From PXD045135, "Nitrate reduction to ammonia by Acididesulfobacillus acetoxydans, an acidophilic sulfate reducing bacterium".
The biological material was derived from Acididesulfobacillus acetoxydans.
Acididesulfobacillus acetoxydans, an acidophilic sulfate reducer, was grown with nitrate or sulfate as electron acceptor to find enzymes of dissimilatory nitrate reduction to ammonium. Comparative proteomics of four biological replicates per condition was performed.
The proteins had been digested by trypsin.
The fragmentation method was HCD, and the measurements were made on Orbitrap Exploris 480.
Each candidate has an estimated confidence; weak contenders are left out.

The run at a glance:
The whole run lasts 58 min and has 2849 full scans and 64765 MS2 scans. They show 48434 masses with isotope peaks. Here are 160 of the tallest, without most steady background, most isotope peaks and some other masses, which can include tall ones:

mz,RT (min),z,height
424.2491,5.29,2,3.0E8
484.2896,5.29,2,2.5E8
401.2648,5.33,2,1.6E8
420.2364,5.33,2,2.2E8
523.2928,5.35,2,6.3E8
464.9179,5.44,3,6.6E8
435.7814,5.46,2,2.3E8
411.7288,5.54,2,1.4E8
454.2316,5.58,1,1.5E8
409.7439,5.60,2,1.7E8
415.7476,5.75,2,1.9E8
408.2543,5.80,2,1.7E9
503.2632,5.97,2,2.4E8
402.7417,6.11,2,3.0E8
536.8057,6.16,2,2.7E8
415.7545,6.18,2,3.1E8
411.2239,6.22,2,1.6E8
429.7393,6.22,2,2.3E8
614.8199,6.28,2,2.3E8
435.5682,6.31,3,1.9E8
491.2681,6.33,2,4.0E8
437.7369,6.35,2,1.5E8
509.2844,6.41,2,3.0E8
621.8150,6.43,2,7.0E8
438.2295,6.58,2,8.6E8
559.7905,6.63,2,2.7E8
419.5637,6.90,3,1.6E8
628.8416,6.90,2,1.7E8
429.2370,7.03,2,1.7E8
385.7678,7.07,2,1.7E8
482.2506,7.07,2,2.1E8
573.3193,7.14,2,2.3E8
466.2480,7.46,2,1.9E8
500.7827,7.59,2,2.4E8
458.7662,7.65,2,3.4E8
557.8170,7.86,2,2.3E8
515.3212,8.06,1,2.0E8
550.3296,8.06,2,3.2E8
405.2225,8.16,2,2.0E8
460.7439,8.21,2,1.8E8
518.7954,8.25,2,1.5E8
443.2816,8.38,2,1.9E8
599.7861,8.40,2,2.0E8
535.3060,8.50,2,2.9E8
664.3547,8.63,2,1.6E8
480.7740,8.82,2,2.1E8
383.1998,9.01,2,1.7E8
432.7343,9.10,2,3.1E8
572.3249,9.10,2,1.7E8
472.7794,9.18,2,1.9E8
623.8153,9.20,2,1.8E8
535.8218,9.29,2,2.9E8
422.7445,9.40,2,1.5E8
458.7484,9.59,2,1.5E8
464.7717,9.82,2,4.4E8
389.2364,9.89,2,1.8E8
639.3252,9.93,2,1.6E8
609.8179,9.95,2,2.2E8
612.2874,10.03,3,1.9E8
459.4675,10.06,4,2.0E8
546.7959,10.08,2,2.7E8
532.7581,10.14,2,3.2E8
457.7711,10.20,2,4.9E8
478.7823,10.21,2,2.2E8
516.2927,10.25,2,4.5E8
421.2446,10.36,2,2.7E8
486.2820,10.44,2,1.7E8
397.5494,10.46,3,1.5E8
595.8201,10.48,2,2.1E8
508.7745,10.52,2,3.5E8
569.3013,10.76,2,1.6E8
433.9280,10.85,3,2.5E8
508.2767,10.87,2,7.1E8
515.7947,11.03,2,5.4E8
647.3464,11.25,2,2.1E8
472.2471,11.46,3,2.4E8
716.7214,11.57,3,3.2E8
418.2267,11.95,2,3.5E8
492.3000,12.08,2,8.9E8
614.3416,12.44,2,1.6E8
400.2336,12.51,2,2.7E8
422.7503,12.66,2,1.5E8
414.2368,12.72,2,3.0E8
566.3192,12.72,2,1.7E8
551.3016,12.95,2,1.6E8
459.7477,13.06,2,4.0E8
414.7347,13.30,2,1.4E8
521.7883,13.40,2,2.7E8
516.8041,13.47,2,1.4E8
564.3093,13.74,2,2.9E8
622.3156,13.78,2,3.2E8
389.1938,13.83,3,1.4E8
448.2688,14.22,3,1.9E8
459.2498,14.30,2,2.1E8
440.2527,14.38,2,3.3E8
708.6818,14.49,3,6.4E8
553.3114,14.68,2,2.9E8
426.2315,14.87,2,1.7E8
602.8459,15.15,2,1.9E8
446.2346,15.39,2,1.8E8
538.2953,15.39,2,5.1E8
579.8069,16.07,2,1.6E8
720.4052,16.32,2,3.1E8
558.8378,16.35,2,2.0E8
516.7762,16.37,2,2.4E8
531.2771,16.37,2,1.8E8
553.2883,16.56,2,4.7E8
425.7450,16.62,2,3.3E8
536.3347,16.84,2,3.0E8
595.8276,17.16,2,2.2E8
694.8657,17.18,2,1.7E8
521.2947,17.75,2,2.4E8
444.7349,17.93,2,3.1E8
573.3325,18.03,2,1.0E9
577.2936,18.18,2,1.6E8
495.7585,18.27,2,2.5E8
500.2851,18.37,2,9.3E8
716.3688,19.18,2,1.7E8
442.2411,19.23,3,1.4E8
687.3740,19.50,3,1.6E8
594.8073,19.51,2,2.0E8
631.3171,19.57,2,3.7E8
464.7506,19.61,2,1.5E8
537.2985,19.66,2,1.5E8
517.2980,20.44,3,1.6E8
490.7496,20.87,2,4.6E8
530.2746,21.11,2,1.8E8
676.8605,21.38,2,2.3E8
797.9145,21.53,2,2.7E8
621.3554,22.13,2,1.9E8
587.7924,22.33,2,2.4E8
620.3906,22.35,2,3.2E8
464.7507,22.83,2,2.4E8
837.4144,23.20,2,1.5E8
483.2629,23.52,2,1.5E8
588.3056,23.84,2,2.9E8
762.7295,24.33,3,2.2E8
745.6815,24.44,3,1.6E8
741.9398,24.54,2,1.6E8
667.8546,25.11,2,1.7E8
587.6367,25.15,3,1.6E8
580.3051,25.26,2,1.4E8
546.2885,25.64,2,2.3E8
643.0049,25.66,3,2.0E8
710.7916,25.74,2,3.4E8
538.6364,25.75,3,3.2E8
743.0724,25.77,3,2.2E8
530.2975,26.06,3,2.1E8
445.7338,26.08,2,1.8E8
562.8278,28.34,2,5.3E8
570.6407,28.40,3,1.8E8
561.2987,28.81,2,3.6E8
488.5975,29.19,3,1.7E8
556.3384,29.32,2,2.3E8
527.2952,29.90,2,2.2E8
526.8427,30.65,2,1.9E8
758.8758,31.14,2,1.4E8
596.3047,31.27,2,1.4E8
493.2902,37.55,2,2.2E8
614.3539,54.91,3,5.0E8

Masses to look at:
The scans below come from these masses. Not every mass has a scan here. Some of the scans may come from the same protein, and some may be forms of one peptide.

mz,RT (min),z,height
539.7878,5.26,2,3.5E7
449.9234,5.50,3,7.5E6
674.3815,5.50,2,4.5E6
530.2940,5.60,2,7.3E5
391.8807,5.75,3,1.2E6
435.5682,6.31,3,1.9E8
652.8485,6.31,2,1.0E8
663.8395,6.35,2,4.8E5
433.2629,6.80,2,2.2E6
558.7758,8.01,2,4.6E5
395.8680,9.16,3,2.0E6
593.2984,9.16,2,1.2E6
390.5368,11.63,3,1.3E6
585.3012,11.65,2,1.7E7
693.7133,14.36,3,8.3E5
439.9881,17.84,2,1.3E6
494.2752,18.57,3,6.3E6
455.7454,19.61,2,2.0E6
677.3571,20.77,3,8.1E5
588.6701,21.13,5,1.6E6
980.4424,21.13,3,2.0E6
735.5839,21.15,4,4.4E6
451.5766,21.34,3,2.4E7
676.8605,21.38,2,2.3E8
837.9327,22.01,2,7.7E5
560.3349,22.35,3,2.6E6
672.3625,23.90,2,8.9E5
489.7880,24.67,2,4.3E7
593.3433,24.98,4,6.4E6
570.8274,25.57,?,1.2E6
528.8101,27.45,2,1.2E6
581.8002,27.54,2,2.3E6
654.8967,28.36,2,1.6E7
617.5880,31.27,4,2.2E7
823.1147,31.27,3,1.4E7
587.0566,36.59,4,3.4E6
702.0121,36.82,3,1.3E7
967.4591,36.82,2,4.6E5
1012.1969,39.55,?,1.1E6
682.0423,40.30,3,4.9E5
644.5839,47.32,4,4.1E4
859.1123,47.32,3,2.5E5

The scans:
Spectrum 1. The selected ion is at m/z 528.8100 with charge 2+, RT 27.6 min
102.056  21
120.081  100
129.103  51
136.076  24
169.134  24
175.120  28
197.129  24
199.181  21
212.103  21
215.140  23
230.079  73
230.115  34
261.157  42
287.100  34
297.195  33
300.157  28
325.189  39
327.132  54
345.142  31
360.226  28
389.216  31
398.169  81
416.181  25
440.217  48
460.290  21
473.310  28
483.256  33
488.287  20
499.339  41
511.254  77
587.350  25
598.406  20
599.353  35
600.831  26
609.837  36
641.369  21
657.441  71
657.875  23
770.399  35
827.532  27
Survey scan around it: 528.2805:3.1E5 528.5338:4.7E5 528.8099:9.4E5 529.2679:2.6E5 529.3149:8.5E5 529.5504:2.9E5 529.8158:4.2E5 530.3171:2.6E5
Peak assignments: y3 +GGK at 261.157, y4 +V at 360.226, y5 +L at 473.310, y9 at 827.532, b2 +ND at 230.079, b3 +G at 287.100, y1-H2O at 129.103
Ranking: {"NDGIAILVGGK": 0.99}

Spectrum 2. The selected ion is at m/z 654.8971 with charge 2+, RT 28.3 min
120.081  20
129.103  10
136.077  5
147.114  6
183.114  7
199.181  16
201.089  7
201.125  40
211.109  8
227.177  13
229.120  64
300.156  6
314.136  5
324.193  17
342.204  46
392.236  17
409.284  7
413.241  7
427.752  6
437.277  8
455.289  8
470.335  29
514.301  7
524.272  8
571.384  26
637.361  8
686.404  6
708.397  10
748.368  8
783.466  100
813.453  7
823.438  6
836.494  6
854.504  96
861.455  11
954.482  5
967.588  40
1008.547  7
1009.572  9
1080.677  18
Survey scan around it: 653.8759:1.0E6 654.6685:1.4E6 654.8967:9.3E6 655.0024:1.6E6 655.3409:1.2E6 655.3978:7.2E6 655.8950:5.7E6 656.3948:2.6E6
Peak assignments: y1 +K at 147.114, y4 +PIL at 470.335, y5 +T at 571.384, y7 +PD at 783.466, y7²⁺ at 392.236, y8 +A at 854.504, y8²⁺ at 427.752, y9 +I at 967.588, y10 +L at 1080.677, b2 +EV at 229.120, b3 +L at 342.204, b4 +I at 455.289, y1-H2O at 129.103, y8-H2O at 836.494, b2-H2O at 211.109, b3-H2O at 324.193, b4-H2O at 437.277, a2 at 201.125, internal-LI-CO at 199.181, internal-LI at 227.177, internal-PDT at 314.136, internal-PDTPI at 524.272, internal-PDTPIL at 637.361
Ranking: {"EVLIAPDTPILK": 0.99}
Probably co-isolated: FDRDLTLFMDYKAAQK [z=3] - b6 at 748.368, y7 at 823.438, b7 at 861.455, y8 at 954.482

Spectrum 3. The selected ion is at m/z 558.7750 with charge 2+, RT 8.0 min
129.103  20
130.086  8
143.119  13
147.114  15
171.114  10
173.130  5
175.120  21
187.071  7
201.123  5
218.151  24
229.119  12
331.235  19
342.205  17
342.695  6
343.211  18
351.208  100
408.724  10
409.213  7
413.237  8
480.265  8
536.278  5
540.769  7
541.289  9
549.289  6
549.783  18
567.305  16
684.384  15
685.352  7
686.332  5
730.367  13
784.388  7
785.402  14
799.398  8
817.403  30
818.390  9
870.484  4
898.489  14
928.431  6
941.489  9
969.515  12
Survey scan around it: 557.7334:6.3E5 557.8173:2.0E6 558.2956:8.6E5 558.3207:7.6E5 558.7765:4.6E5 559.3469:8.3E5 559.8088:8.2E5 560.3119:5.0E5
Peak assignments: y1 +R at 175.120, y3 +PA at 343.211, y4 +H at 480.265, y5 +S at 567.305, y6 +Y at 730.367, y7 +S at 817.403, b2 +EG at 187.071, y5-H2O at 549.289, y7-H2O at 799.398, p-H2O²⁺ at 549.783
Ranking: {"EGISYSHPAR": 0.90}

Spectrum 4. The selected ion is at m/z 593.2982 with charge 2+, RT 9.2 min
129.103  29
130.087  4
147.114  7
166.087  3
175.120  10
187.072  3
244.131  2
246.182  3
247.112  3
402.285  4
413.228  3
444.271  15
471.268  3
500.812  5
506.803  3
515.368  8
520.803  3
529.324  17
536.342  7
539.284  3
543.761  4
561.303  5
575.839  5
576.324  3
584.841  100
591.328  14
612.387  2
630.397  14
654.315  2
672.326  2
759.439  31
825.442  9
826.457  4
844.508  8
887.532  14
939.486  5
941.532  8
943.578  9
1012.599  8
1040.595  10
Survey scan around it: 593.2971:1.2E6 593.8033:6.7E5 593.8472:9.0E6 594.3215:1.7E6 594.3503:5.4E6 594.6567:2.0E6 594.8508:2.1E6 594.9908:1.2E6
Peak assignments: y1 +R at 175.120, y5 at 591.328, y7 +PH at 825.442, y7²⁺ at 413.228, y8 +N at 939.486, y9²⁺ +M[Oxidation] at 543.761, b2 +VM[Oxidation] at 247.112, p-CH4SO²⁺ at 561.303
Ranking: {"VM[Oxidation]NPHPFTAR": 0.90}
Probably co-isolated: DKVLRPTMVK [z=2] - y1 at 147.114, b2 at 244.131, y2 at 246.182, b5 at 612.387, y7 at 844.508, b8 at 941.532, y8 at 943.578, b9 at 1040.595

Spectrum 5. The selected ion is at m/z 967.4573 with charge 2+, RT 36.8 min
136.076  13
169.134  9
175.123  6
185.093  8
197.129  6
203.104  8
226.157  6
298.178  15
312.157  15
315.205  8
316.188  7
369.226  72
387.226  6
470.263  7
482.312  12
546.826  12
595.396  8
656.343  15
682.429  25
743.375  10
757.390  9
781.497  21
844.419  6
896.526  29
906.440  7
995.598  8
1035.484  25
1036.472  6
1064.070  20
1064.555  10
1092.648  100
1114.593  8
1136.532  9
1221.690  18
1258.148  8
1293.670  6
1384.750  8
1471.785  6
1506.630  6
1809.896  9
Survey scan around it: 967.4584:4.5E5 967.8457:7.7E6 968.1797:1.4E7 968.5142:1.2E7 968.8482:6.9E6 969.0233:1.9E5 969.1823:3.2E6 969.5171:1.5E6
Peak assignments: y3 +PAK at 315.205, y14²⁺ at 844.419, b12 at 1506.630, y3-NH3 at 298.178, imm Y at 136.076
Ranking: {"MDDLYEYFGRTDLPAK": 0.50}

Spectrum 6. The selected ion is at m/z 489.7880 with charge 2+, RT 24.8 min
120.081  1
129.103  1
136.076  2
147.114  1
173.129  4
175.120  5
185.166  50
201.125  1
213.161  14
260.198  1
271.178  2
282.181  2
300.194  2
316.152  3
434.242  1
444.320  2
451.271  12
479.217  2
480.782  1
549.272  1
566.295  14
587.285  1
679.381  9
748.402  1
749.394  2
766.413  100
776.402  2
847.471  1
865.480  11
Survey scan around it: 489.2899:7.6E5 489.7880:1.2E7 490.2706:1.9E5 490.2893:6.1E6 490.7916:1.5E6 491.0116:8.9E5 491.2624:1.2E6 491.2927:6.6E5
Peak assignments: y1 +R at 175.120, y3 +YI at 451.271, y4 +D at 566.295, y5 +I at 679.381, y6 +S at 766.413, y7 +V at 865.480, b2 +LV at 213.161, b3 +S at 300.194, y2-NH3 at 271.178, y3-NH3 at 434.242, y4-NH3 at 549.272, y6-H2O at 748.402, y6-NH3 at 749.394, y7-H2O at 847.471, b3-H2O at 282.181, a2 at 185.166, p-H2O²⁺ at 480.782, internal-SI-CO at 173.129, internal-SI at 201.125, internal-SID at 316.152, internal-SIDY at 479.217, imm Y at 136.076
Ranking: {"LVSIDYIR": 0.99}

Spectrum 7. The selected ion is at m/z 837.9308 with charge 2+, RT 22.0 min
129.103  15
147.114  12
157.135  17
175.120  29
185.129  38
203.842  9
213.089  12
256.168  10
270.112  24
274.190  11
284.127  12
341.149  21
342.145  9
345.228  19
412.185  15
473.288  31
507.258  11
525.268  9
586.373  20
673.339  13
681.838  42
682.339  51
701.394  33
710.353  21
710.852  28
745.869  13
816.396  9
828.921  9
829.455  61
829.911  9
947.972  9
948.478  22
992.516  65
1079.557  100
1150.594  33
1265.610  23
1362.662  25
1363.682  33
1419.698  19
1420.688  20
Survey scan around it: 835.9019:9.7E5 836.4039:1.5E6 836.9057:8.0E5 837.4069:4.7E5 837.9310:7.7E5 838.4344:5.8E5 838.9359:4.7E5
Peak assignments: y1 +R at 175.120, y2 +V at 274.190, y3 +A at 345.228, y4 +Q at 473.288, y5 +I at 586.373, y6 +D at 701.394, y7 +Q at 829.455, y8 +Y at 992.516, y9 +S at 1079.557, y10 +A at 1150.594, y11 +D at 1265.610, y12 +P at 1362.662, y12²⁺ at 681.838, y13 +G at 1419.698, y13²⁺ at 710.353, y14²⁺ +A at 745.869, b2 +LA at 185.129, b3 +A at 256.168, b6 +GPD at 525.268, y12-NH3²⁺ at 673.339, b6-H2O at 507.258, a2 at 157.135, p-H2O²⁺ at 828.921, internal-PD at 213.089, internal-GPD at 270.112, internal-PDA at 284.127, internal-AGPD at 341.149, y12²⁺ M+1 at 682.339, y13²⁺ M+1 at 710.852
Ranking: {"LAAGPDASYQDIQAVR": 0.99}

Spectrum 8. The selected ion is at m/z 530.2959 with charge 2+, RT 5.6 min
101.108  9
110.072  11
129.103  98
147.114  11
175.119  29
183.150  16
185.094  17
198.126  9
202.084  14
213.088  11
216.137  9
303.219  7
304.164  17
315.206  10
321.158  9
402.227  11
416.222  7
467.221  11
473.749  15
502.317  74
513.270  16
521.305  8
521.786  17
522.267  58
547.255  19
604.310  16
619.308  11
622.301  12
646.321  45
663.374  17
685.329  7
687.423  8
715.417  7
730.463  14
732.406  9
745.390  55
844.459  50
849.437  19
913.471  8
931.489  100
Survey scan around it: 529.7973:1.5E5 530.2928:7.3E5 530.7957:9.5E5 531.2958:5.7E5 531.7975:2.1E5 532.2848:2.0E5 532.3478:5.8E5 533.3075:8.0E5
Peak assignments: y1 +R at 175.119, y2 +E at 304.164, y4 +NE at 547.255, y5 +V at 646.321, y6 +V at 745.390, y7 +V at 844.459, y8 +S at 931.489, b2 +KS at 216.137, b3 +V at 315.206, y8-H2O at 913.471, b2-H2O at 198.126, a1 at 101.108, p-NH3²⁺ at 521.786
Ranking: {"KSVVVNEER": 0.99}

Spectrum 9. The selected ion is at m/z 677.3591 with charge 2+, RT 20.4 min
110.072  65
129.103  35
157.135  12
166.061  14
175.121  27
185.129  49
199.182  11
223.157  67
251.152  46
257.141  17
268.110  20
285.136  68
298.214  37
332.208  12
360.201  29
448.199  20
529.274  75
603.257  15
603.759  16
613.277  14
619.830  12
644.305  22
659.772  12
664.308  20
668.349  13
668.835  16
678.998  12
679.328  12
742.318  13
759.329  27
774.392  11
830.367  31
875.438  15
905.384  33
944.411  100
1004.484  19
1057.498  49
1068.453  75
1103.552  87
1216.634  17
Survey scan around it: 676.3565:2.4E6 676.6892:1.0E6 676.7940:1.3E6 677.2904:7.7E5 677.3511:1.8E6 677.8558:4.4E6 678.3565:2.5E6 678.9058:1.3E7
Peak assignments: y1 +R at 175.121, y3 +NA at 360.201, y6 +WLN[Deamidated] at 774.392, y7 +T at 875.438, y8 +E at 1004.484, y9 +V at 1103.552, y10 +I at 1216.634, b2 +HI at 251.152, b3-H2O at 332.208, a2 at 223.157, p-H2O²⁺ at 668.349, p-NH3²⁺ at 668.835, imm H at 110.072
Ranking: {"HIVETWLN[Deamidated]NAR": 0.85}

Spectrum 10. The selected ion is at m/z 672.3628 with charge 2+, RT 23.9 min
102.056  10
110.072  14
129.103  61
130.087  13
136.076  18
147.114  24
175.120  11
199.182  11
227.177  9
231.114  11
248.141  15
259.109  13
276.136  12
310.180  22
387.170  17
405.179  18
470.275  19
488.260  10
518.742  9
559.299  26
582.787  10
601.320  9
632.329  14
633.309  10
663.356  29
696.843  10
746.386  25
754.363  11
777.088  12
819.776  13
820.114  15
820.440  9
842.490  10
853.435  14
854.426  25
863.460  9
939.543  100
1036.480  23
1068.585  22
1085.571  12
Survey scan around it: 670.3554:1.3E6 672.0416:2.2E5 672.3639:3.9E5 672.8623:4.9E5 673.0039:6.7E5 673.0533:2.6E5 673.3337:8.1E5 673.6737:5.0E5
Peak assignments: y1 +R at 175.120, y4 +QAN at 488.260, y5 +A at 559.299, y8 +GIL at 842.490, y9 +P at 939.543, y9²⁺ at 470.275, y10 +E at 1068.585, b2 +QF at 276.136, b3 +E at 405.179, b2-NH3 at 259.109, b3-H2O at 387.170, a2 at 248.141, p-H2O²⁺ at 663.356, internal-IL-CO at 199.182, internal-IL at 227.177, imm E at 102.056
Ranking: {"QFEPGILAQANR": 0.99}

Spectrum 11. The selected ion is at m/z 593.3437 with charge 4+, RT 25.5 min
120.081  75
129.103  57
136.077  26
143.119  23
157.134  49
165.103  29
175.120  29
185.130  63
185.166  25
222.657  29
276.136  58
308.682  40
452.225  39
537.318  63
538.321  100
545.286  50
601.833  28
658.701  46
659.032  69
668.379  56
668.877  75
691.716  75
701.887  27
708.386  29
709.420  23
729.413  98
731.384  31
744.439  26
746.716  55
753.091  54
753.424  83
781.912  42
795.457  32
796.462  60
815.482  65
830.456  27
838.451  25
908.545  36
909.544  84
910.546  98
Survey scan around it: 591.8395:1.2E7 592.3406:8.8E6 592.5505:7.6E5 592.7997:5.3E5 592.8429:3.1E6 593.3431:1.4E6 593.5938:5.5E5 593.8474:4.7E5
Peak assignments: y1 +R at 175.120, y3²⁺ +IR at 222.657, y5²⁺ +GD at 308.682, y6 +D at 731.384, y10²⁺ at 545.286, y11²⁺ +L at 601.833, y13²⁺ +SL at 701.887, y15²⁺ +EK at 830.456, y18³⁺ +ADK at 658.701, y19³⁺ +V at 691.716, y20³⁺ +L at 729.413, y21³⁺ +A at 753.091, b2 +IA at 185.130, a2 at 157.134, y18³⁺ M+1 at 659.032, y21³⁺ M+1 at 753.424
Ranking: {"IALVADKEKSLLGTVTDGDIRR": 0.99}

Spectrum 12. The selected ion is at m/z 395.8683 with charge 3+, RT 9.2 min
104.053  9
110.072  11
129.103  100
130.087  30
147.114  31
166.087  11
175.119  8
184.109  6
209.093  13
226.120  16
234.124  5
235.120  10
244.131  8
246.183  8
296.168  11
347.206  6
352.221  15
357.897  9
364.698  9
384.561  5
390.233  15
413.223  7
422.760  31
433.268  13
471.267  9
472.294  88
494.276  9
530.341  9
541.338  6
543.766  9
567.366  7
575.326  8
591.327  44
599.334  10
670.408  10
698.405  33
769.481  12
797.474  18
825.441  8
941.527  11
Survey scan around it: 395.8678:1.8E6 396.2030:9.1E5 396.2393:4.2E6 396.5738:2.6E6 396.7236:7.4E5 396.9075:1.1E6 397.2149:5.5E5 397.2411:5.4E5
The same neutral mass as scan 4, at another charge and at about the same time. The peaks in common include that scan's y1, y5, y7, y7²⁺ and y9²⁺.
Peak assignments: y1 +R at 175.119, y3 +TA at 347.206, y4 +F at 494.276, y5 +P at 591.327, y5²⁺ at 296.168, y6²⁺ +H at 364.698, y7 +P at 825.441, y7²⁺ at 413.223, y9²⁺ +M[Oxidation]N at 543.766, imm M at 104.053, imm H at 110.072
Ranking: {"VM[Oxidation]NPHPFTAR": 0.99}

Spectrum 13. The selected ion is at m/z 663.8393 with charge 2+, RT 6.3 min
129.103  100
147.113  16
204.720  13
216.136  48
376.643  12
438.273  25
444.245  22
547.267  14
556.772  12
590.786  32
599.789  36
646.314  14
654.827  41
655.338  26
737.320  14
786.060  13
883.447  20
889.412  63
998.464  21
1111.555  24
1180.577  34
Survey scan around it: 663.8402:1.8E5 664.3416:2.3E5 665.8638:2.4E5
Peak assignments: y1 +K at 147.113, y3 +YK at 438.273, y9 at 998.464, y10 +I at 1111.555, b2 +SK at 216.136, b4 +ID at 444.245, b7 +GGP at 655.338, b9 +PD[Cation:Na] at 889.412, b11 +YK at 1180.577, b11²⁺ at 590.786, y1-H2O at 129.103, y10-H2O²⁺ at 547.267, p-H2O²⁺ at 654.827
Ranking: {"SKIDGGPPDYKK, carrying a sodium ion in place of a proton (+21.982 Da) at an undetermined site": 0.90}

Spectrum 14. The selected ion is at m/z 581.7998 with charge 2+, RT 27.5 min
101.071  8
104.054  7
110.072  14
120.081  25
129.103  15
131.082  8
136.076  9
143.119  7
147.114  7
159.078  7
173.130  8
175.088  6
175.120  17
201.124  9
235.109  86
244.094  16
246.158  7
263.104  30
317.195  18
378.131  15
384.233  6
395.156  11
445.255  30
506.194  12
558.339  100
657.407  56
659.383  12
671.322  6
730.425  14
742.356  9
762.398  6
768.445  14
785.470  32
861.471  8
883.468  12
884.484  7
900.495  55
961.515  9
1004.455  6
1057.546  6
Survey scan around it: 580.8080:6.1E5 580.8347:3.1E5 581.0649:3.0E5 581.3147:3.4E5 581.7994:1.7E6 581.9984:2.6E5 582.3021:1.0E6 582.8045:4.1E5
Peak assignments: y1 +R at 175.120, y2 +A at 246.158, y3 +A at 317.195, y4 +Q at 445.255, y5 +L at 558.339, y6 +V at 657.407, y7 +Q at 785.470, y8 +D at 900.495, b2 +DF at 263.104, b3 +D at 378.131, b4 +Q at 506.194, y7-NH3 at 768.445, y8-NH3 at 883.468, a2 at 235.109, internal-DQ at 244.094, imm Q at 101.071, imm F at 120.081
Ranking: {"DFDQVLQAAR": 0.99}

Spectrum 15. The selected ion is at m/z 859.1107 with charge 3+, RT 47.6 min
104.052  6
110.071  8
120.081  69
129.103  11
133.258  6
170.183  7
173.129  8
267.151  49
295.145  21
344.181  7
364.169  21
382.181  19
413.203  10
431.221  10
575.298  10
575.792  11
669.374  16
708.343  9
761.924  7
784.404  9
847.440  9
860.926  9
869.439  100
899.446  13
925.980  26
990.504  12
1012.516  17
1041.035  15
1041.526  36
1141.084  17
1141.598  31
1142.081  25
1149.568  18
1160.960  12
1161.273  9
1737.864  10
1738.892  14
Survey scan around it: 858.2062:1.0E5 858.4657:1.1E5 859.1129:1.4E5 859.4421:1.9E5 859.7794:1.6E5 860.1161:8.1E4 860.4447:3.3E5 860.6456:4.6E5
Peak assignments: y5 at 669.374, y6 +D at 784.404, y8 +ID at 1012.516, y9 +H at 1149.568, y9²⁺ at 575.298, y14 at 1737.864, y14²⁺ at 869.439, y15²⁺ +I at 925.980, y16²⁺ +E at 990.504, y17²⁺ +T at 1041.035, y19²⁺ +SL at 1141.084, b2 +FF at 295.145, b3 +S at 382.181, y14-NH3²⁺ at 860.926, b3-H2O at 364.169, a2 at 267.151, internal-LTE at 344.181, imm H at 110.071, imm F at 120.081
Ranking: {"FFSLTEIPFTDKHIDDFIFSR": 0.99}

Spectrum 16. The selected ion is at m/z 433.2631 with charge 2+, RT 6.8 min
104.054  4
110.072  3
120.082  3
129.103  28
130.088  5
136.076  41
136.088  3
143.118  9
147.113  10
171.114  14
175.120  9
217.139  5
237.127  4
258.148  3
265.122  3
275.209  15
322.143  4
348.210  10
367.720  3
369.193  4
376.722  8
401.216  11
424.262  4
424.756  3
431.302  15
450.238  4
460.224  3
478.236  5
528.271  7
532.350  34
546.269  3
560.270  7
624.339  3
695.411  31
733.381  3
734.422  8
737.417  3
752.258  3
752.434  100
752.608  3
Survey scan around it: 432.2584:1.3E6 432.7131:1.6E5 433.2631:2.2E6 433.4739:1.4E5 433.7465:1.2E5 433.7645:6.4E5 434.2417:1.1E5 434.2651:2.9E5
Peak assignments: y1 +K at 147.113, y2 +K at 275.209, y4 +GV at 431.302, y5 +T at 532.350, y6 +Y at 695.411, y6²⁺ at 348.210, y7 +G at 752.434, y7²⁺ at 376.722, b2 +LG at 171.114, y1-H2O at 129.103, y1-NH3 at 130.088, y7-H2O at 734.422, y7-H2O²⁺ at 367.720, a2 at 143.118, p-H2O²⁺ at 424.262, internal-YT-CO at 237.127, internal-TGV at 258.148, internal-YT at 265.122, internal-GYT at 322.143, imm Y at 136.076
Ranking: {"LGYTGVKK": 0.99}

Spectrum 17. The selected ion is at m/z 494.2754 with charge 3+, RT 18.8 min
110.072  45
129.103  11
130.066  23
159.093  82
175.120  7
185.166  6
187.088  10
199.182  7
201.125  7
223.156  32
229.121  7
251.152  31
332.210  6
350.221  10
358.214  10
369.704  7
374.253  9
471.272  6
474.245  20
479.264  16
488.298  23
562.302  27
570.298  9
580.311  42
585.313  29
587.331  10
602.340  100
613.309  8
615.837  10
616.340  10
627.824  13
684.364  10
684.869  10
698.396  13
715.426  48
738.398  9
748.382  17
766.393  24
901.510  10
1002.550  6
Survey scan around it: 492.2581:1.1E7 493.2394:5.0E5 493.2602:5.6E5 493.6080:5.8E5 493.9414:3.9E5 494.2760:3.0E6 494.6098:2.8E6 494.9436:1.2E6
Compared with scan 9, the neutral mass is about 127.10 Da heavier. Shared peaks include that scan's b2. Shifted by that mass: scan 9's y6 to 901.510 (y7 here), y7 to 1002.550 (y8 here).
Peak assignments: y3 +ARK at 374.253, y4 +N at 488.298, y5 +N at 602.340, y6 +L at 715.426, y6²⁺ at 358.214, y7 +W at 901.510, y8 +T at 1002.550, y10²⁺ +VE at 615.837, b2 +HI at 251.152, b3 +V at 350.221, b4 +E at 479.264, b5 +T at 580.311, b6 +W at 766.393, y1-H2O at 129.103, y4-NH3 at 471.272, y5-NH3 at 585.313, y6-NH3 at 698.396, b3-H2O at 332.210, b5-H2O at 562.302, b6-H2O at 748.382, a2 at 223.156, a6 at 738.398, internal-VE-CO at 201.125, internal-VE at 229.121, imm H at 110.072, imm W at 159.093, y10²⁺ M+1 at 616.340
Ranking: {"HIVETWLNNARK": 0.99}

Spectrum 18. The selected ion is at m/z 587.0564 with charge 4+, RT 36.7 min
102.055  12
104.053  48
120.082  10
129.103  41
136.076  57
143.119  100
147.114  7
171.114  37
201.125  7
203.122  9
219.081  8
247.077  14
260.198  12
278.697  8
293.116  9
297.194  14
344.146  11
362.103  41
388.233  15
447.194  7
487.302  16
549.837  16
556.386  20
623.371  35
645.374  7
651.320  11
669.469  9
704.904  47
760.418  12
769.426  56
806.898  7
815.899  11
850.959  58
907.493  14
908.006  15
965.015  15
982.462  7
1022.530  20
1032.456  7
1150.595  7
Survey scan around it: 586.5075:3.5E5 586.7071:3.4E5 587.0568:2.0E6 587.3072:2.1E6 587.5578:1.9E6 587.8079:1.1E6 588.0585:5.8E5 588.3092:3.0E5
Peak assignments: y1 +K at 147.114, y2 +L at 260.198, y5 +PAK at 556.386, y5²⁺ at 278.697, y6 +L at 669.469, y10²⁺ at 549.837, y11²⁺ +F at 623.371, y12²⁺ +Y at 704.904, y13²⁺ +E at 769.426, y14²⁺ +Y at 850.959, y15²⁺ +L at 907.493, y16²⁺ +D at 965.015, y17²⁺ +D at 1022.530, b2 +AV at 171.114, y1-H2O at 129.103, y13-H2O²⁺ at 760.418, a2 at 143.119, internal-MD-CO at 219.081, internal-MD at 247.077, internal-YE at 293.116, internal-PAK at 297.194, internal-DDL at 344.146, internal-MDD at 362.103, imm E at 102.055, imm M at 104.053, imm F at 120.082, imm Y at 136.076
Ranking: {"AVMDDLYEYFGRTDLPAKLK": 0.99}

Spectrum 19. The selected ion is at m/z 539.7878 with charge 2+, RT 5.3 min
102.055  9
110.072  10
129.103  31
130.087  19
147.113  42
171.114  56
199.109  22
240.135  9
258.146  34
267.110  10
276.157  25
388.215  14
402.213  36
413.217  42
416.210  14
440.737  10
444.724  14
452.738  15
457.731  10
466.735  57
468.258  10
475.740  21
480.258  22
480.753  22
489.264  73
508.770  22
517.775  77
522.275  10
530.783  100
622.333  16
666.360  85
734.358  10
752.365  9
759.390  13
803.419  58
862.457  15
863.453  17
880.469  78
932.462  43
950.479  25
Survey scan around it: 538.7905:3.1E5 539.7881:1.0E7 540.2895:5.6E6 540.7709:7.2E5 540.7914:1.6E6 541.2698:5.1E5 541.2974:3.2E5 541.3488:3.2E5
Peak assignments: y1 +K at 147.113, y2 +E at 276.157, y3 +H at 413.217, y7 at 880.469, y7²⁺ at 440.737, y8²⁺ +P at 489.264, b2 +TP at 199.109, b6 at 666.360, b7 +H at 803.419, b7²⁺ at 402.213, b8 +E at 932.462, b8²⁺ at 466.735, y1-H2O at 129.103, y1-NH3 at 130.087, y2-H2O at 258.146, y7-H2O at 862.457, y8-H2O²⁺ at 480.258, y8-NH3²⁺ at 480.753, b8-H2O²⁺ at 457.731, a2 at 171.114, p-H2O²⁺ at 530.783, internal-HE at 267.110, internal-PRVD at 468.258, internal-PRVDHE at 734.358, imm E at 102.055, imm H at 110.072, y7-H2O M+1 at 863.453
Ranking: {"TPPRVDHEK": 0.99}

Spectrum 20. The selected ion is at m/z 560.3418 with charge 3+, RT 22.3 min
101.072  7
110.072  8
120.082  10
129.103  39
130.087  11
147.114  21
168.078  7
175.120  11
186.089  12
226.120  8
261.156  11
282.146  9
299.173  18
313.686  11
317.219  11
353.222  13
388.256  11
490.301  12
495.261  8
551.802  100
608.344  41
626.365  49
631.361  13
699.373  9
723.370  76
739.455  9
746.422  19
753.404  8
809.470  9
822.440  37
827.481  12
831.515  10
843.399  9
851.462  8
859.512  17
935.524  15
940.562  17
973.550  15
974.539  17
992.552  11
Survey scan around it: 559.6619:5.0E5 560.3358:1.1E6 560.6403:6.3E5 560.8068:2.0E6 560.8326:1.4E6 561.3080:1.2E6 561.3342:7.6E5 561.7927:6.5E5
Peak assignments: y1 +R at 175.120, y5 at 626.365, y5²⁺ at 313.686, y6 +L at 739.455, b9 at 827.481, b10 +L at 940.562, b9-H2O at 809.470
Ranking: {"RLGTAGALSLLPEKPR": 0.90}

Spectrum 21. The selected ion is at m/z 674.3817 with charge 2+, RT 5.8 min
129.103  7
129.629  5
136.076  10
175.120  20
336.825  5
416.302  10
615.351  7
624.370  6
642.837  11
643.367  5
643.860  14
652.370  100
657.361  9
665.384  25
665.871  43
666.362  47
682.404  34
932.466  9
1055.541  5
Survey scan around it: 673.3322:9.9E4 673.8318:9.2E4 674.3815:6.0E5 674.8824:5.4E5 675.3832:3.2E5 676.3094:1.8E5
Against scan 19, the neutral mass is about 269.19 Da heavier. The peaks in common include scan 19's b6 and b8. Moved by the same mass: scan 19's y1 to 416.302 (y3 here), y3 to 682.404 (y5 here).
Peak assignments: y1 +R at 175.120, y3 +KI at 416.302, y5 +HE at 682.404, b6 at 666.362, b8 +HE at 932.466, y10-NH3²⁺ at 615.351, p-H2O²⁺ at 665.384, p-NH3²⁺ at 665.871
Ranking: {"TPPRVDHEKIR": 0.90}

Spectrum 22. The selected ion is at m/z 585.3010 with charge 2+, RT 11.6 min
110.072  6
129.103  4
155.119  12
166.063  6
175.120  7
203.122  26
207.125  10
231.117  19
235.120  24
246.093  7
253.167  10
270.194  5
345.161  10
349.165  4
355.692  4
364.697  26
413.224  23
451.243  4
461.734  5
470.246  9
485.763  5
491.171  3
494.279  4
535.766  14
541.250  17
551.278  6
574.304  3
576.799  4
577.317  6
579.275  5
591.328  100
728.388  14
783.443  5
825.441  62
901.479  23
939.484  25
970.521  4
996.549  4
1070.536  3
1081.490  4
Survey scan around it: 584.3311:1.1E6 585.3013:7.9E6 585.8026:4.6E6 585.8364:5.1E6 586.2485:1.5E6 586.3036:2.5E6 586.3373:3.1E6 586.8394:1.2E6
Against scan 4, this peptide measures about 15.99 Da lighter. Recurring here: scan 4's y1, y5, y7, y7²⁺ and y8. Shifted by that mass, divided by the ion's charge: that scan's b2 to 231.117, y9²⁺ to 535.766.
Peak assignments: y1 +R at 175.120, y4 +FTA at 494.279, y5 +P at 591.328, y6 +H at 728.388, y6²⁺ at 364.697, y7 +P at 825.441, y7²⁺ at 413.224, y8 +N at 939.484, y8²⁺ at 470.246, y9 +M at 1070.536, y9²⁺ at 535.766, b2 +VM at 231.117, b3 +N at 345.161, b5 +PH at 579.275, y5-NH3 at 574.304, y6-H2O²⁺ at 355.692, y8-NH3²⁺ at 461.734, a2 at 203.122, a5 at 551.278, internal-PH-CO at 207.125, internal-PH at 235.120, internal-MN at 246.093, internal-NPH at 349.165, imm H at 110.072
Ranking: {"VMNPHPFTAR": 0.99}

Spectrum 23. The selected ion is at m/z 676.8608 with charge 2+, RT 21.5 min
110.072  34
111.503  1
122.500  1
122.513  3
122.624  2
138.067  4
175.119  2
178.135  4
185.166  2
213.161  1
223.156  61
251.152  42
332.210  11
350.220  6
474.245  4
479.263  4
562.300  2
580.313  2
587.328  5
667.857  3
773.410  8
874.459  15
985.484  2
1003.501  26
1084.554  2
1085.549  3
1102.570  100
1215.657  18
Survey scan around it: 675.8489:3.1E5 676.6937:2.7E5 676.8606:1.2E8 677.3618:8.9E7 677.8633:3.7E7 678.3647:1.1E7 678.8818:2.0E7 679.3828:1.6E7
Relative to scan 9, this peptide measures about 1.00 Da lighter. Recurring here: that scan's b2 and y1. Moved by the same mass: scan 9's y6 to 773.410, y7 to 874.459, y8 to 1003.501, y9 to 1102.570, y10 to 1215.657.
Peak assignments: y1 +R at 175.119, y4 +NNA at 474.245, y5 +L at 587.328, y6 +W at 773.410, y7 +T at 874.459, y8 +E at 1003.501, y9 +V at 1102.570, y10 +I at 1215.657, b2 +HI at 251.152, b3 +V at 350.220, b4 +E at 479.263, b5 +T at 580.313, y8-H2O at 985.484, y9-H2O at 1084.554, y9-NH3 at 1085.549, b3-H2O at 332.210, b5-H2O at 562.300, a2 at 223.156, p-H2O²⁺ at 667.857, internal-IV-CO at 185.166, internal-IV at 213.161, imm H at 110.072
Ranking: {"HIVETWLNNAR": 0.99}

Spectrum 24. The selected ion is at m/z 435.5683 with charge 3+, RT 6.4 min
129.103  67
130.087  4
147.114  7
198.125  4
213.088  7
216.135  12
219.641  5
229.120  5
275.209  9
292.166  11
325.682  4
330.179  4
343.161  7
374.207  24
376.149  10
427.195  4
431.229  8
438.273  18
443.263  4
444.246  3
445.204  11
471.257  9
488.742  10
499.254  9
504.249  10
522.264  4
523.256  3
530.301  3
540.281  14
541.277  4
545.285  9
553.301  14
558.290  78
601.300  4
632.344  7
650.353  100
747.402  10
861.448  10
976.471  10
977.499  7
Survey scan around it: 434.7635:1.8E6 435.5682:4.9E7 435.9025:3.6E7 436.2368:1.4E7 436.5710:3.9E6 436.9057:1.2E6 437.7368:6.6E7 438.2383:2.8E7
Relative to scan 13, this peptide measures about 21.98 Da lighter. Recurring here: scan 13's b2, b4, y1 and y3. Shifted by that mass: scan 13's y9 to 976.471.
Peak assignments: y1 +K at 147.114, y2 +K at 275.209, y3 +Y at 438.273, y3²⁺ at 219.641, y4 +D at 553.301, y5 +P at 650.353, y5²⁺ at 325.682, y6 +P at 747.402, y6²⁺ at 374.207, y8 +GG at 861.448, y8²⁺ at 431.229, y9 +D at 976.471, y9²⁺ at 488.742, y10²⁺ +I at 545.285, b2 +SK at 216.135, b4 +ID at 444.246, b6 +GG at 558.290, y1-H2O at 129.103, y1-NH3 at 130.087, y5-H2O at 632.344, b2-H2O at 198.125, b6-H2O at 540.281, internal-PD at 213.088, internal-ID at 229.120, internal-YK at 292.166, internal-IDGG at 343.161, internal-PDY at 376.149, internal-PDYK at 504.249, internal-PPDYK at 601.300
Ranking: {"SKIDGGPPDYKK": 0.99}

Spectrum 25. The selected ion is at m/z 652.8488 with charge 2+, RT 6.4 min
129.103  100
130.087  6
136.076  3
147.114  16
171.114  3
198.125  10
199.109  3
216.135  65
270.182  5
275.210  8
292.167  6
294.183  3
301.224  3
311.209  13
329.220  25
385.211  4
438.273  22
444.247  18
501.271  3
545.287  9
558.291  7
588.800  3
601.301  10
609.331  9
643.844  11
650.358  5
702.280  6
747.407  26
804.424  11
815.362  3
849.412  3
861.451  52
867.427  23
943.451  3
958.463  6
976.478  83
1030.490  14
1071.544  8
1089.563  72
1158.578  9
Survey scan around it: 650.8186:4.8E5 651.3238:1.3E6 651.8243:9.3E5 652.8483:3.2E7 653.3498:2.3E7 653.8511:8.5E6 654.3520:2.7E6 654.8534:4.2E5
The same neutral mass as scan 24, in a different charge state and at about the same time. Recurring here: that scan's y1, y2, y3, y5, y6, y8, y9 and y10²⁺.
Peak assignments: y1 +K at 147.114, y2 +K at 275.210, y3 +Y at 438.273, y5 +PD at 650.358, y6 +P at 747.407, y7 +G at 804.424, y8 +G at 861.451, y9 +D at 976.478, y10 +I at 1089.563, y10²⁺ at 545.287, y11²⁺ +K at 609.331, b2 +SK at 216.135, b3 +I at 329.220, b4 +D at 444.247, b5 +G at 501.271, b6 +G at 558.291, b9 +PPD at 867.427, b10 +Y at 1030.490, b11 +K at 1158.578, y1-H2O at 129.103, y1-NH3 at 130.087, y9-H2O at 958.463, y10-H2O at 1071.544, b2-H2O at 198.125, b2-NH3 at 199.109, b3-H2O at 311.209, b9-H2O at 849.412, a3 at 301.224, p-H2O²⁺ at 643.844, internal-YK at 292.167, internal-PPDYK at 601.301, imm Y at 136.076
Ranking: {"SKIDGGPPDYKK": 0.99}

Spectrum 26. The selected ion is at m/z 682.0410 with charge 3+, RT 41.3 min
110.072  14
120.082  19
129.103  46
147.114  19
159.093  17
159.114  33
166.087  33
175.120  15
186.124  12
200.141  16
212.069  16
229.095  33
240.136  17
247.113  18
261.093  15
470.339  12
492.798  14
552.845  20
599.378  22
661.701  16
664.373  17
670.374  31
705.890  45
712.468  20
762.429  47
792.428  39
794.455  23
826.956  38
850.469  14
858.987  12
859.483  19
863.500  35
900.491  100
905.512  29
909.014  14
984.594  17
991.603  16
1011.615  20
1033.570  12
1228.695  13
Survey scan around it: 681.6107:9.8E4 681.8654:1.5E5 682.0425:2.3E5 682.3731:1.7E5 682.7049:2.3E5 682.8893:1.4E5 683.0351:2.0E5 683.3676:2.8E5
Peak assignments: y1 +K at 147.114, y4 +PLI at 470.339, y5 +E at 599.378, y11 at 1228.695, y12²⁺ +V at 664.373, y14²⁺ +FL at 794.455, y15²⁺ +E at 858.987, b2 +NN at 229.095, y1-H2O at 129.103, y15-NH3²⁺ at 850.469, b2-NH3 at 212.069, imm F at 120.082, y15²⁺ M+1 at 859.483
Ranking: {"NNVEFLVSDEAKVEPLIK": 0.90}

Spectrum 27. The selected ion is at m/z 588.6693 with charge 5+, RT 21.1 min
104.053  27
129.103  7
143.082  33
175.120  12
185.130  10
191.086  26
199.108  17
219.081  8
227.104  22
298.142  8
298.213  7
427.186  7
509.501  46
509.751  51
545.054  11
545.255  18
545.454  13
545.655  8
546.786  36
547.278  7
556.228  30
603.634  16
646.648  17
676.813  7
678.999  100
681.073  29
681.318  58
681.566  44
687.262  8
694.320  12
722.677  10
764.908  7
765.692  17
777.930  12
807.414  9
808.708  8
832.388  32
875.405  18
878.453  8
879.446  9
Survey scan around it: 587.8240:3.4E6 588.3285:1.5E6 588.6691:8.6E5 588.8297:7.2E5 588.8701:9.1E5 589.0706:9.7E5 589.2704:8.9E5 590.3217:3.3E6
Peak assignments: y1 +R at 175.120, y15³⁺ at 603.634, y16³⁺ +E at 646.648, y17³⁺ +P at 678.999, y18³⁺ +M at 722.677, y19³⁺ +E at 765.692, y20³⁺ +E at 808.708, y21³⁺ +A at 832.388, y22³⁺ +E at 875.405, y23⁵⁺ +P at 545.054, b2 +SM at 219.081, a2 at 191.086, internal-PEA at 298.142, internal-PEAE at 427.186, internal-PEAEE at 556.228, imm M at 104.053, y23⁵⁺ M+1 at 545.255, y23⁵⁺ M+2 at 545.454, y23⁵⁺ M+3 at 545.655
Ranking: {"SMPEAEEMPEAERMSEAERMSEVKR": 0.90}

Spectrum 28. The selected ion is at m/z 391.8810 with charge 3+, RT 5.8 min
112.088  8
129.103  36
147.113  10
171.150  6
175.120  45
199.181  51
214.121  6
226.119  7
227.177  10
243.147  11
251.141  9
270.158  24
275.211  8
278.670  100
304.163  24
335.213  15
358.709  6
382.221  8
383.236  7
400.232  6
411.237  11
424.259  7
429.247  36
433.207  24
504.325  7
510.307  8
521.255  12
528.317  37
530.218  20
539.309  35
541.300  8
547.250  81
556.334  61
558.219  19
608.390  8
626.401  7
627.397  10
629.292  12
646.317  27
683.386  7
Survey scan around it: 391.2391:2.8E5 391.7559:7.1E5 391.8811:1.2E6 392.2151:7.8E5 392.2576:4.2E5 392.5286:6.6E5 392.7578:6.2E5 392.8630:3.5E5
Relative to scan 8, this peptide measures about 114.04 Da heavier. Recurring here: that scan's y1, y2, y4 and y5. Shifted by that mass: that scan's b3 to 429.247 (b4 here).
Peak assignments: y1 +R at 175.120, y2 +E at 304.163, y3 +E at 433.207, y4 +N at 547.250, y5 +V at 646.317, b2 +NK at 243.147, b4 +SV at 429.247, b5 +V at 528.317, y4-NH3 at 530.218, y5-NH3 at 629.292, b2-NH3 at 226.119, b4-H2O at 411.237, b5-H2O at 510.307, internal-VN at 214.121, imm R-NH3 at 112.088
Ranking: {"NKSVVVNEER": 0.99}

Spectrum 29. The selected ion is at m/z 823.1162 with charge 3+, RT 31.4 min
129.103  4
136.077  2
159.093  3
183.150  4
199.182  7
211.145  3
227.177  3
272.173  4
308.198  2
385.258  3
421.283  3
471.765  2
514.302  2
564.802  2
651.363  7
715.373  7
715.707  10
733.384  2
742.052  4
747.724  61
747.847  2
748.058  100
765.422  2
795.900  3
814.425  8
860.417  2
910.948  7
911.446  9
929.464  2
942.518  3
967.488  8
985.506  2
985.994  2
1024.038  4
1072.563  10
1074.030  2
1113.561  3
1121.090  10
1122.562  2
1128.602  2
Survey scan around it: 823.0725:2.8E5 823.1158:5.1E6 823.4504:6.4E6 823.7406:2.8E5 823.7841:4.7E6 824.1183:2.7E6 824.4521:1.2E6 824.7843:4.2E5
Peak assignments: y2 +PR at 272.173, y3 +I at 385.258, y4 +E at 514.302, y5 +H at 651.363, y6 +Y at 814.425, y7 +K at 942.518, y7²⁺ at 471.765, y8 +W at 1128.602, y8²⁺ at 564.802, y12²⁺ at 795.900, y13²⁺ +E at 860.417, y14²⁺ +T at 910.948, y15²⁺ +I at 967.488, y16²⁺ +I at 1024.038, y17²⁺ +P at 1072.563, y17³⁺ at 715.373, y18²⁺ +P at 1121.090, y18³⁺ at 747.724, b2 +LL at 227.177, b4 +PP at 421.283, a2 at 199.182, internal-LPP at 308.198, imm Y at 136.077, imm W at 159.093, y17³⁺ M+1 at 715.707, y18³⁺ M+1 at 748.058, y14²⁺ M+1 at 911.446
Ranking: {"LLPPIITENYGQWKYHEIPR": 0.99}

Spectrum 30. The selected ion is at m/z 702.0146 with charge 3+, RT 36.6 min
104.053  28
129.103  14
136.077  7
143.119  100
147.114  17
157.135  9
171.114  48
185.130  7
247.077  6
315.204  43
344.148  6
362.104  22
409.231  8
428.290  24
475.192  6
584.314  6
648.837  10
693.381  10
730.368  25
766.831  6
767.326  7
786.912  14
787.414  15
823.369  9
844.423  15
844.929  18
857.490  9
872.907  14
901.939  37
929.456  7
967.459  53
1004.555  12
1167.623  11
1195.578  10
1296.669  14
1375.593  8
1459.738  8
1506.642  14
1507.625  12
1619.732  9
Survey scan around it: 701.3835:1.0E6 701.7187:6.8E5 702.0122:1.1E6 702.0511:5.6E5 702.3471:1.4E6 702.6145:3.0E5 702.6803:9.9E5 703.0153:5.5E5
Against scan 18, this peptide measures about 241.17 Da lighter. The peaks in common include that scan's b2 and y1. Shifted by that mass, divided by the ion's charge: that scan's y5 to 315.204 (y3 here), y6 to 428.290 (y4 here), y12²⁺ to 584.314 (y10²⁺ here), y13²⁺ to 648.837 (y11²⁺ here), y14²⁺ to 730.368 (y12²⁺ here).
Peak assignments: y1 +K at 147.114, y3 +PA at 315.204, y4 +L at 428.290, y8 at 857.490, y9 +F at 1004.555, y10 +Y at 1167.623, y10²⁺ at 584.314, y11 +E at 1296.669, y11²⁺ at 648.837, y12 +Y at 1459.738, y12²⁺ at 730.368, y13²⁺ +L at 786.912, y14²⁺ +D at 844.423, y15²⁺ +D at 901.939, y16²⁺ +M at 967.459, b2 +AV at 171.114, y1-H2O at 129.103, a2 at 143.119, internal-MD at 247.077, internal-DDL at 344.148, internal-MDD at 362.104, internal-MDDL at 475.192, imm M at 104.053, imm Y at 136.077, y13²⁺ M+1 at 787.414, y14²⁺ M+1 at 844.929
Ranking: {"AVMDDLYEYFGRTDLPAK": 0.99}

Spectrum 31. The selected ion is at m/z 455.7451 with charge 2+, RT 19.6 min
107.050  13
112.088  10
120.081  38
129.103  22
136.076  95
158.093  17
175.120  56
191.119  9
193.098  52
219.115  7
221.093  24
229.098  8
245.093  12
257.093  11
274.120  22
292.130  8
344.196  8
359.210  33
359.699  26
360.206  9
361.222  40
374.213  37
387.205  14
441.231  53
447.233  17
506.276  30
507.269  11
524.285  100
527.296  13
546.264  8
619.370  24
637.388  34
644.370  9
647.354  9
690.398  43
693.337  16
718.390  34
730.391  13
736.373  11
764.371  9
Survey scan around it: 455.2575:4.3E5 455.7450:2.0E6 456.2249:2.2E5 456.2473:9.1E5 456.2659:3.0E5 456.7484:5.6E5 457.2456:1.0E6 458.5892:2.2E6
Peak assignments: none
Ranking: no confident match

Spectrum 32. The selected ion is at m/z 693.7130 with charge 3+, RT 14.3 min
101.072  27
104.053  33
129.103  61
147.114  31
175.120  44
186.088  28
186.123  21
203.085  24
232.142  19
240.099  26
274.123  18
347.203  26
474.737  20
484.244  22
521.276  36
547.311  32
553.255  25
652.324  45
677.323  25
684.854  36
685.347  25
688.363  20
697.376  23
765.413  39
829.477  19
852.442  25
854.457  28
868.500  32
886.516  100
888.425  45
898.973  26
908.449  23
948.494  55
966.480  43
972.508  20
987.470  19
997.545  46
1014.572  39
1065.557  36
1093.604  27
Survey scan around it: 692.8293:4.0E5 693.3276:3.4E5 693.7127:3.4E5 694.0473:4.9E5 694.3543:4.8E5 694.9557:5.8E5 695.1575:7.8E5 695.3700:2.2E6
Peak assignments: y1 +K at 147.114, y7 at 829.477, y8 +G at 886.516, y9 +Q at 1014.572, b2 +MA at 203.085, b3 +A at 274.123, b6 +AHA at 553.255, b7 +V at 652.324, b8 +L at 765.413, b9 +S at 852.442, b10 +N at 966.480, b11 +V at 1065.557, y1-H2O at 129.103, y9-NH3 at 997.545, b10-H2O²⁺ at 474.737, internal-QG at 186.088, imm Q at 101.072, imm M at 104.053
Ranking: {"MAAAHAVLSNVQGQNAQLKK": 0.99}

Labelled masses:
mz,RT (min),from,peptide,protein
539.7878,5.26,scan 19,TPPRVDHEK,Sulfite reductase (NADPH) (A0A8S0X3E4)
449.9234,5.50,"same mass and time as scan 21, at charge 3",TPPRVDHEKIR,Sulfite reductase (NADPH) (A0A8S0X3E4)
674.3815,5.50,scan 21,TPPRVDHEKIR,Sulfite reductase (NADPH) (A0A8S0X3E4)
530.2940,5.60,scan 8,KSVVVNEER,Sulfite reductase (NADPH) (A0A8S0X3E4)
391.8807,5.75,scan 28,NKSVVVNEER,Sulfite reductase (NADPH) (A0A8S0X3E4)
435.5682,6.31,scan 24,SKIDGGPPDYKK,Sulfite reductase (NADPH) (A0A8S0X3E4)
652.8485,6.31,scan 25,SKIDGGPPDYKK,Sulfite reductase (NADPH) (A0A8S0X3E4)
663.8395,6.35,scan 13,"SKIDGGPPDYKK plus a sodium ion in place of a proton (+21.982 Da), site not determined",Sulfite reductase (NADPH) (A0A8S0X3E4)
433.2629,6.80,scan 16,LGYTGVKK,2Fe-2S ferredoxin-type iron-sulfur binding domain protein (A0A8S0Y0B7)
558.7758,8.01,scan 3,EGISYSHPAR,Mg-protoporphyrin IX chelatase (A0A8S0XD79)
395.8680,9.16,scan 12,VM[Oxidation]NPHPFTAR,Mannose-1-phosphate guanyltransferase (A0A8S0WA67)
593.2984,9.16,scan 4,VM[Oxidation]NPHPFTAR,Mannose-1-phosphate guanyltransferase (A0A8S0WA67)
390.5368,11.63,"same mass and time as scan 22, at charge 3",VMNPHPFTAR,Mannose-1-phosphate guanyltransferase (A0A8S0WA67)
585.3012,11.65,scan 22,VMNPHPFTAR,Mannose-1-phosphate guanyltransferase (A0A8S0WA67)
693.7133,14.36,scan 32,MAAAHAVLSNVQGQNAQLKK,DUF881 domain-containing protein (A0A8S0WE76)
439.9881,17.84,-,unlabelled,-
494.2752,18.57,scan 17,HIVETWLNNARK,Sulfite reductase (NADPH) (A0A8S0X3E4)
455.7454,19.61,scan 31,unlabelled,-
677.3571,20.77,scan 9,HIVETWLN[Deamidated]NAR,Sulfite reductase (NADPH) (A0A8S0X3E4)
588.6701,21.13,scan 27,SMPEAEEMPEAERMSEAERMSEVKR,2Fe-2S ferredoxin-type iron-sulfur binding domain protein (A0A8S0Y0B7)
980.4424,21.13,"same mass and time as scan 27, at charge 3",SMPEAEEMPEAERMSEAERMSEVKR,2Fe-2S ferredoxin-type iron-sulfur binding domain protein (A0A8S0Y0B7)
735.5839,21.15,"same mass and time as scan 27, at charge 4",SMPEAEEMPEAERMSEAERMSEVKR,2Fe-2S ferredoxin-type iron-sulfur binding domain protein (A0A8S0Y0B7)
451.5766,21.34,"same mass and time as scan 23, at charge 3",HIVETWLNNAR,Sulfite reductase (NADPH) (A0A8S0X3E4)
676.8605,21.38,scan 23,HIVETWLNNAR,Sulfite reductase (NADPH) (A0A8S0X3E4)
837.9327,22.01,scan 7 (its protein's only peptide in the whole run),LAAGPDASYQDIQAVR,Glutathione transport system permease protein GsiC (A0A8S0Y2P4) (rests on one peptide)
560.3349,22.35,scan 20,RLGTAGALSLLPEKPR,Mannose-1-phosphate guanyltransferase (A0A8S0WA67)
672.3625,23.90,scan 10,QFEPGILAQANR,Mg-protoporphyrin IX chelatase (A0A8S0XD79)
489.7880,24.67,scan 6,LVSIDYIR,Sulfite reductase (NADPH) (A0A8S0X3E4)
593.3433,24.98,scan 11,IALVADKEKSLLGTVTDGDIRR,Mannose-1-phosphate guanyltransferase (A0A8S0WA67)
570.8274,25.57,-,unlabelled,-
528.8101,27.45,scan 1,NDGIAILVGGK,Sulfite reductase (NADPH) (A0A8S0X3E4)
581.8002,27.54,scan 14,DFDQVLQAAR,aroD
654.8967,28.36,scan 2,EVLIAPDTPILK,Mannose-1-phosphate guanyltransferase (A0A8S0WA67)
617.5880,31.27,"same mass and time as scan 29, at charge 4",LLPPIITENYGQWKYHEIPR,Sulfite reductase (NADPH) (A0A8S0X3E4)
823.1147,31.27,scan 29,LLPPIITENYGQWKYHEIPR,Sulfite reductase (NADPH) (A0A8S0X3E4)
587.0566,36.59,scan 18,AVMDDLYEYFGRTDLPAKLK,Sulfite reductase (NADPH) (A0A8S0X3E4)
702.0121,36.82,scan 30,AVMDDLYEYFGRTDLPAK,Sulfite reductase (NADPH) (A0A8S0X3E4)
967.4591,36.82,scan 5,MDDLYEYFGRTDLPAK (uncertain),"Sulfite reductase (NADPH) (A0A8S0X3E4), if the peptide is right"
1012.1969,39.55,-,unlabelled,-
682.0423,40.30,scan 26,NNVEFLVSDEAKVEPLIK,Sulfite reductase (NADPH) (A0A8S0X3E4)
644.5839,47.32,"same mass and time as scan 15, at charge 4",FFSLTEIPFTDKHIDDFIFSR,Sulfite reductase (NADPH) (A0A8S0X3E4)
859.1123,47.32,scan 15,FFSLTEIPFTDKHIDDFIFSR,Sulfite reductase (NADPH) (A0A8S0X3E4)

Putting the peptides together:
- Scans 1, 6, 8, 9, 13, 15, 17, 18, 19, 21, 23, 24, 25, 26, 28, 29 and 30: 14 peptides of Sulfite reductase (NADPH) (DEACI_0669, A0A8S0X3E4). These scans cover residues 2-33, 57-64, 84-101, 142-161, 187-197, 220-229, 250-260, 294-305 and 321-341 of its 352 residues. Scan 5 may belong here too.
- Scans 2, 4, 11, 12, 20 and 22: 4 peptides of Mannose-1-phosphate guanyltransferase (DEACI_2049, A0A8S0WA67). These scans cover residues 6-17, 29-50, 65-74 and 201-216 of its 356 residues.
- Scans 3 and 10: 2 peptides of Mg-protoporphyrin IX chelatase (DEACI_4049, A0A8S0XD79). These scans cover residues 127-138 and 171-180 of its 342 residues.
- Scans 16 and 27: 2 peptides of 2Fe-2S ferredoxin-type iron-sulfur binding domain protein (DEACI_0299, A0A8S0Y0B7). These scans cover residues 6-30 and 72-79 of its 210 residues.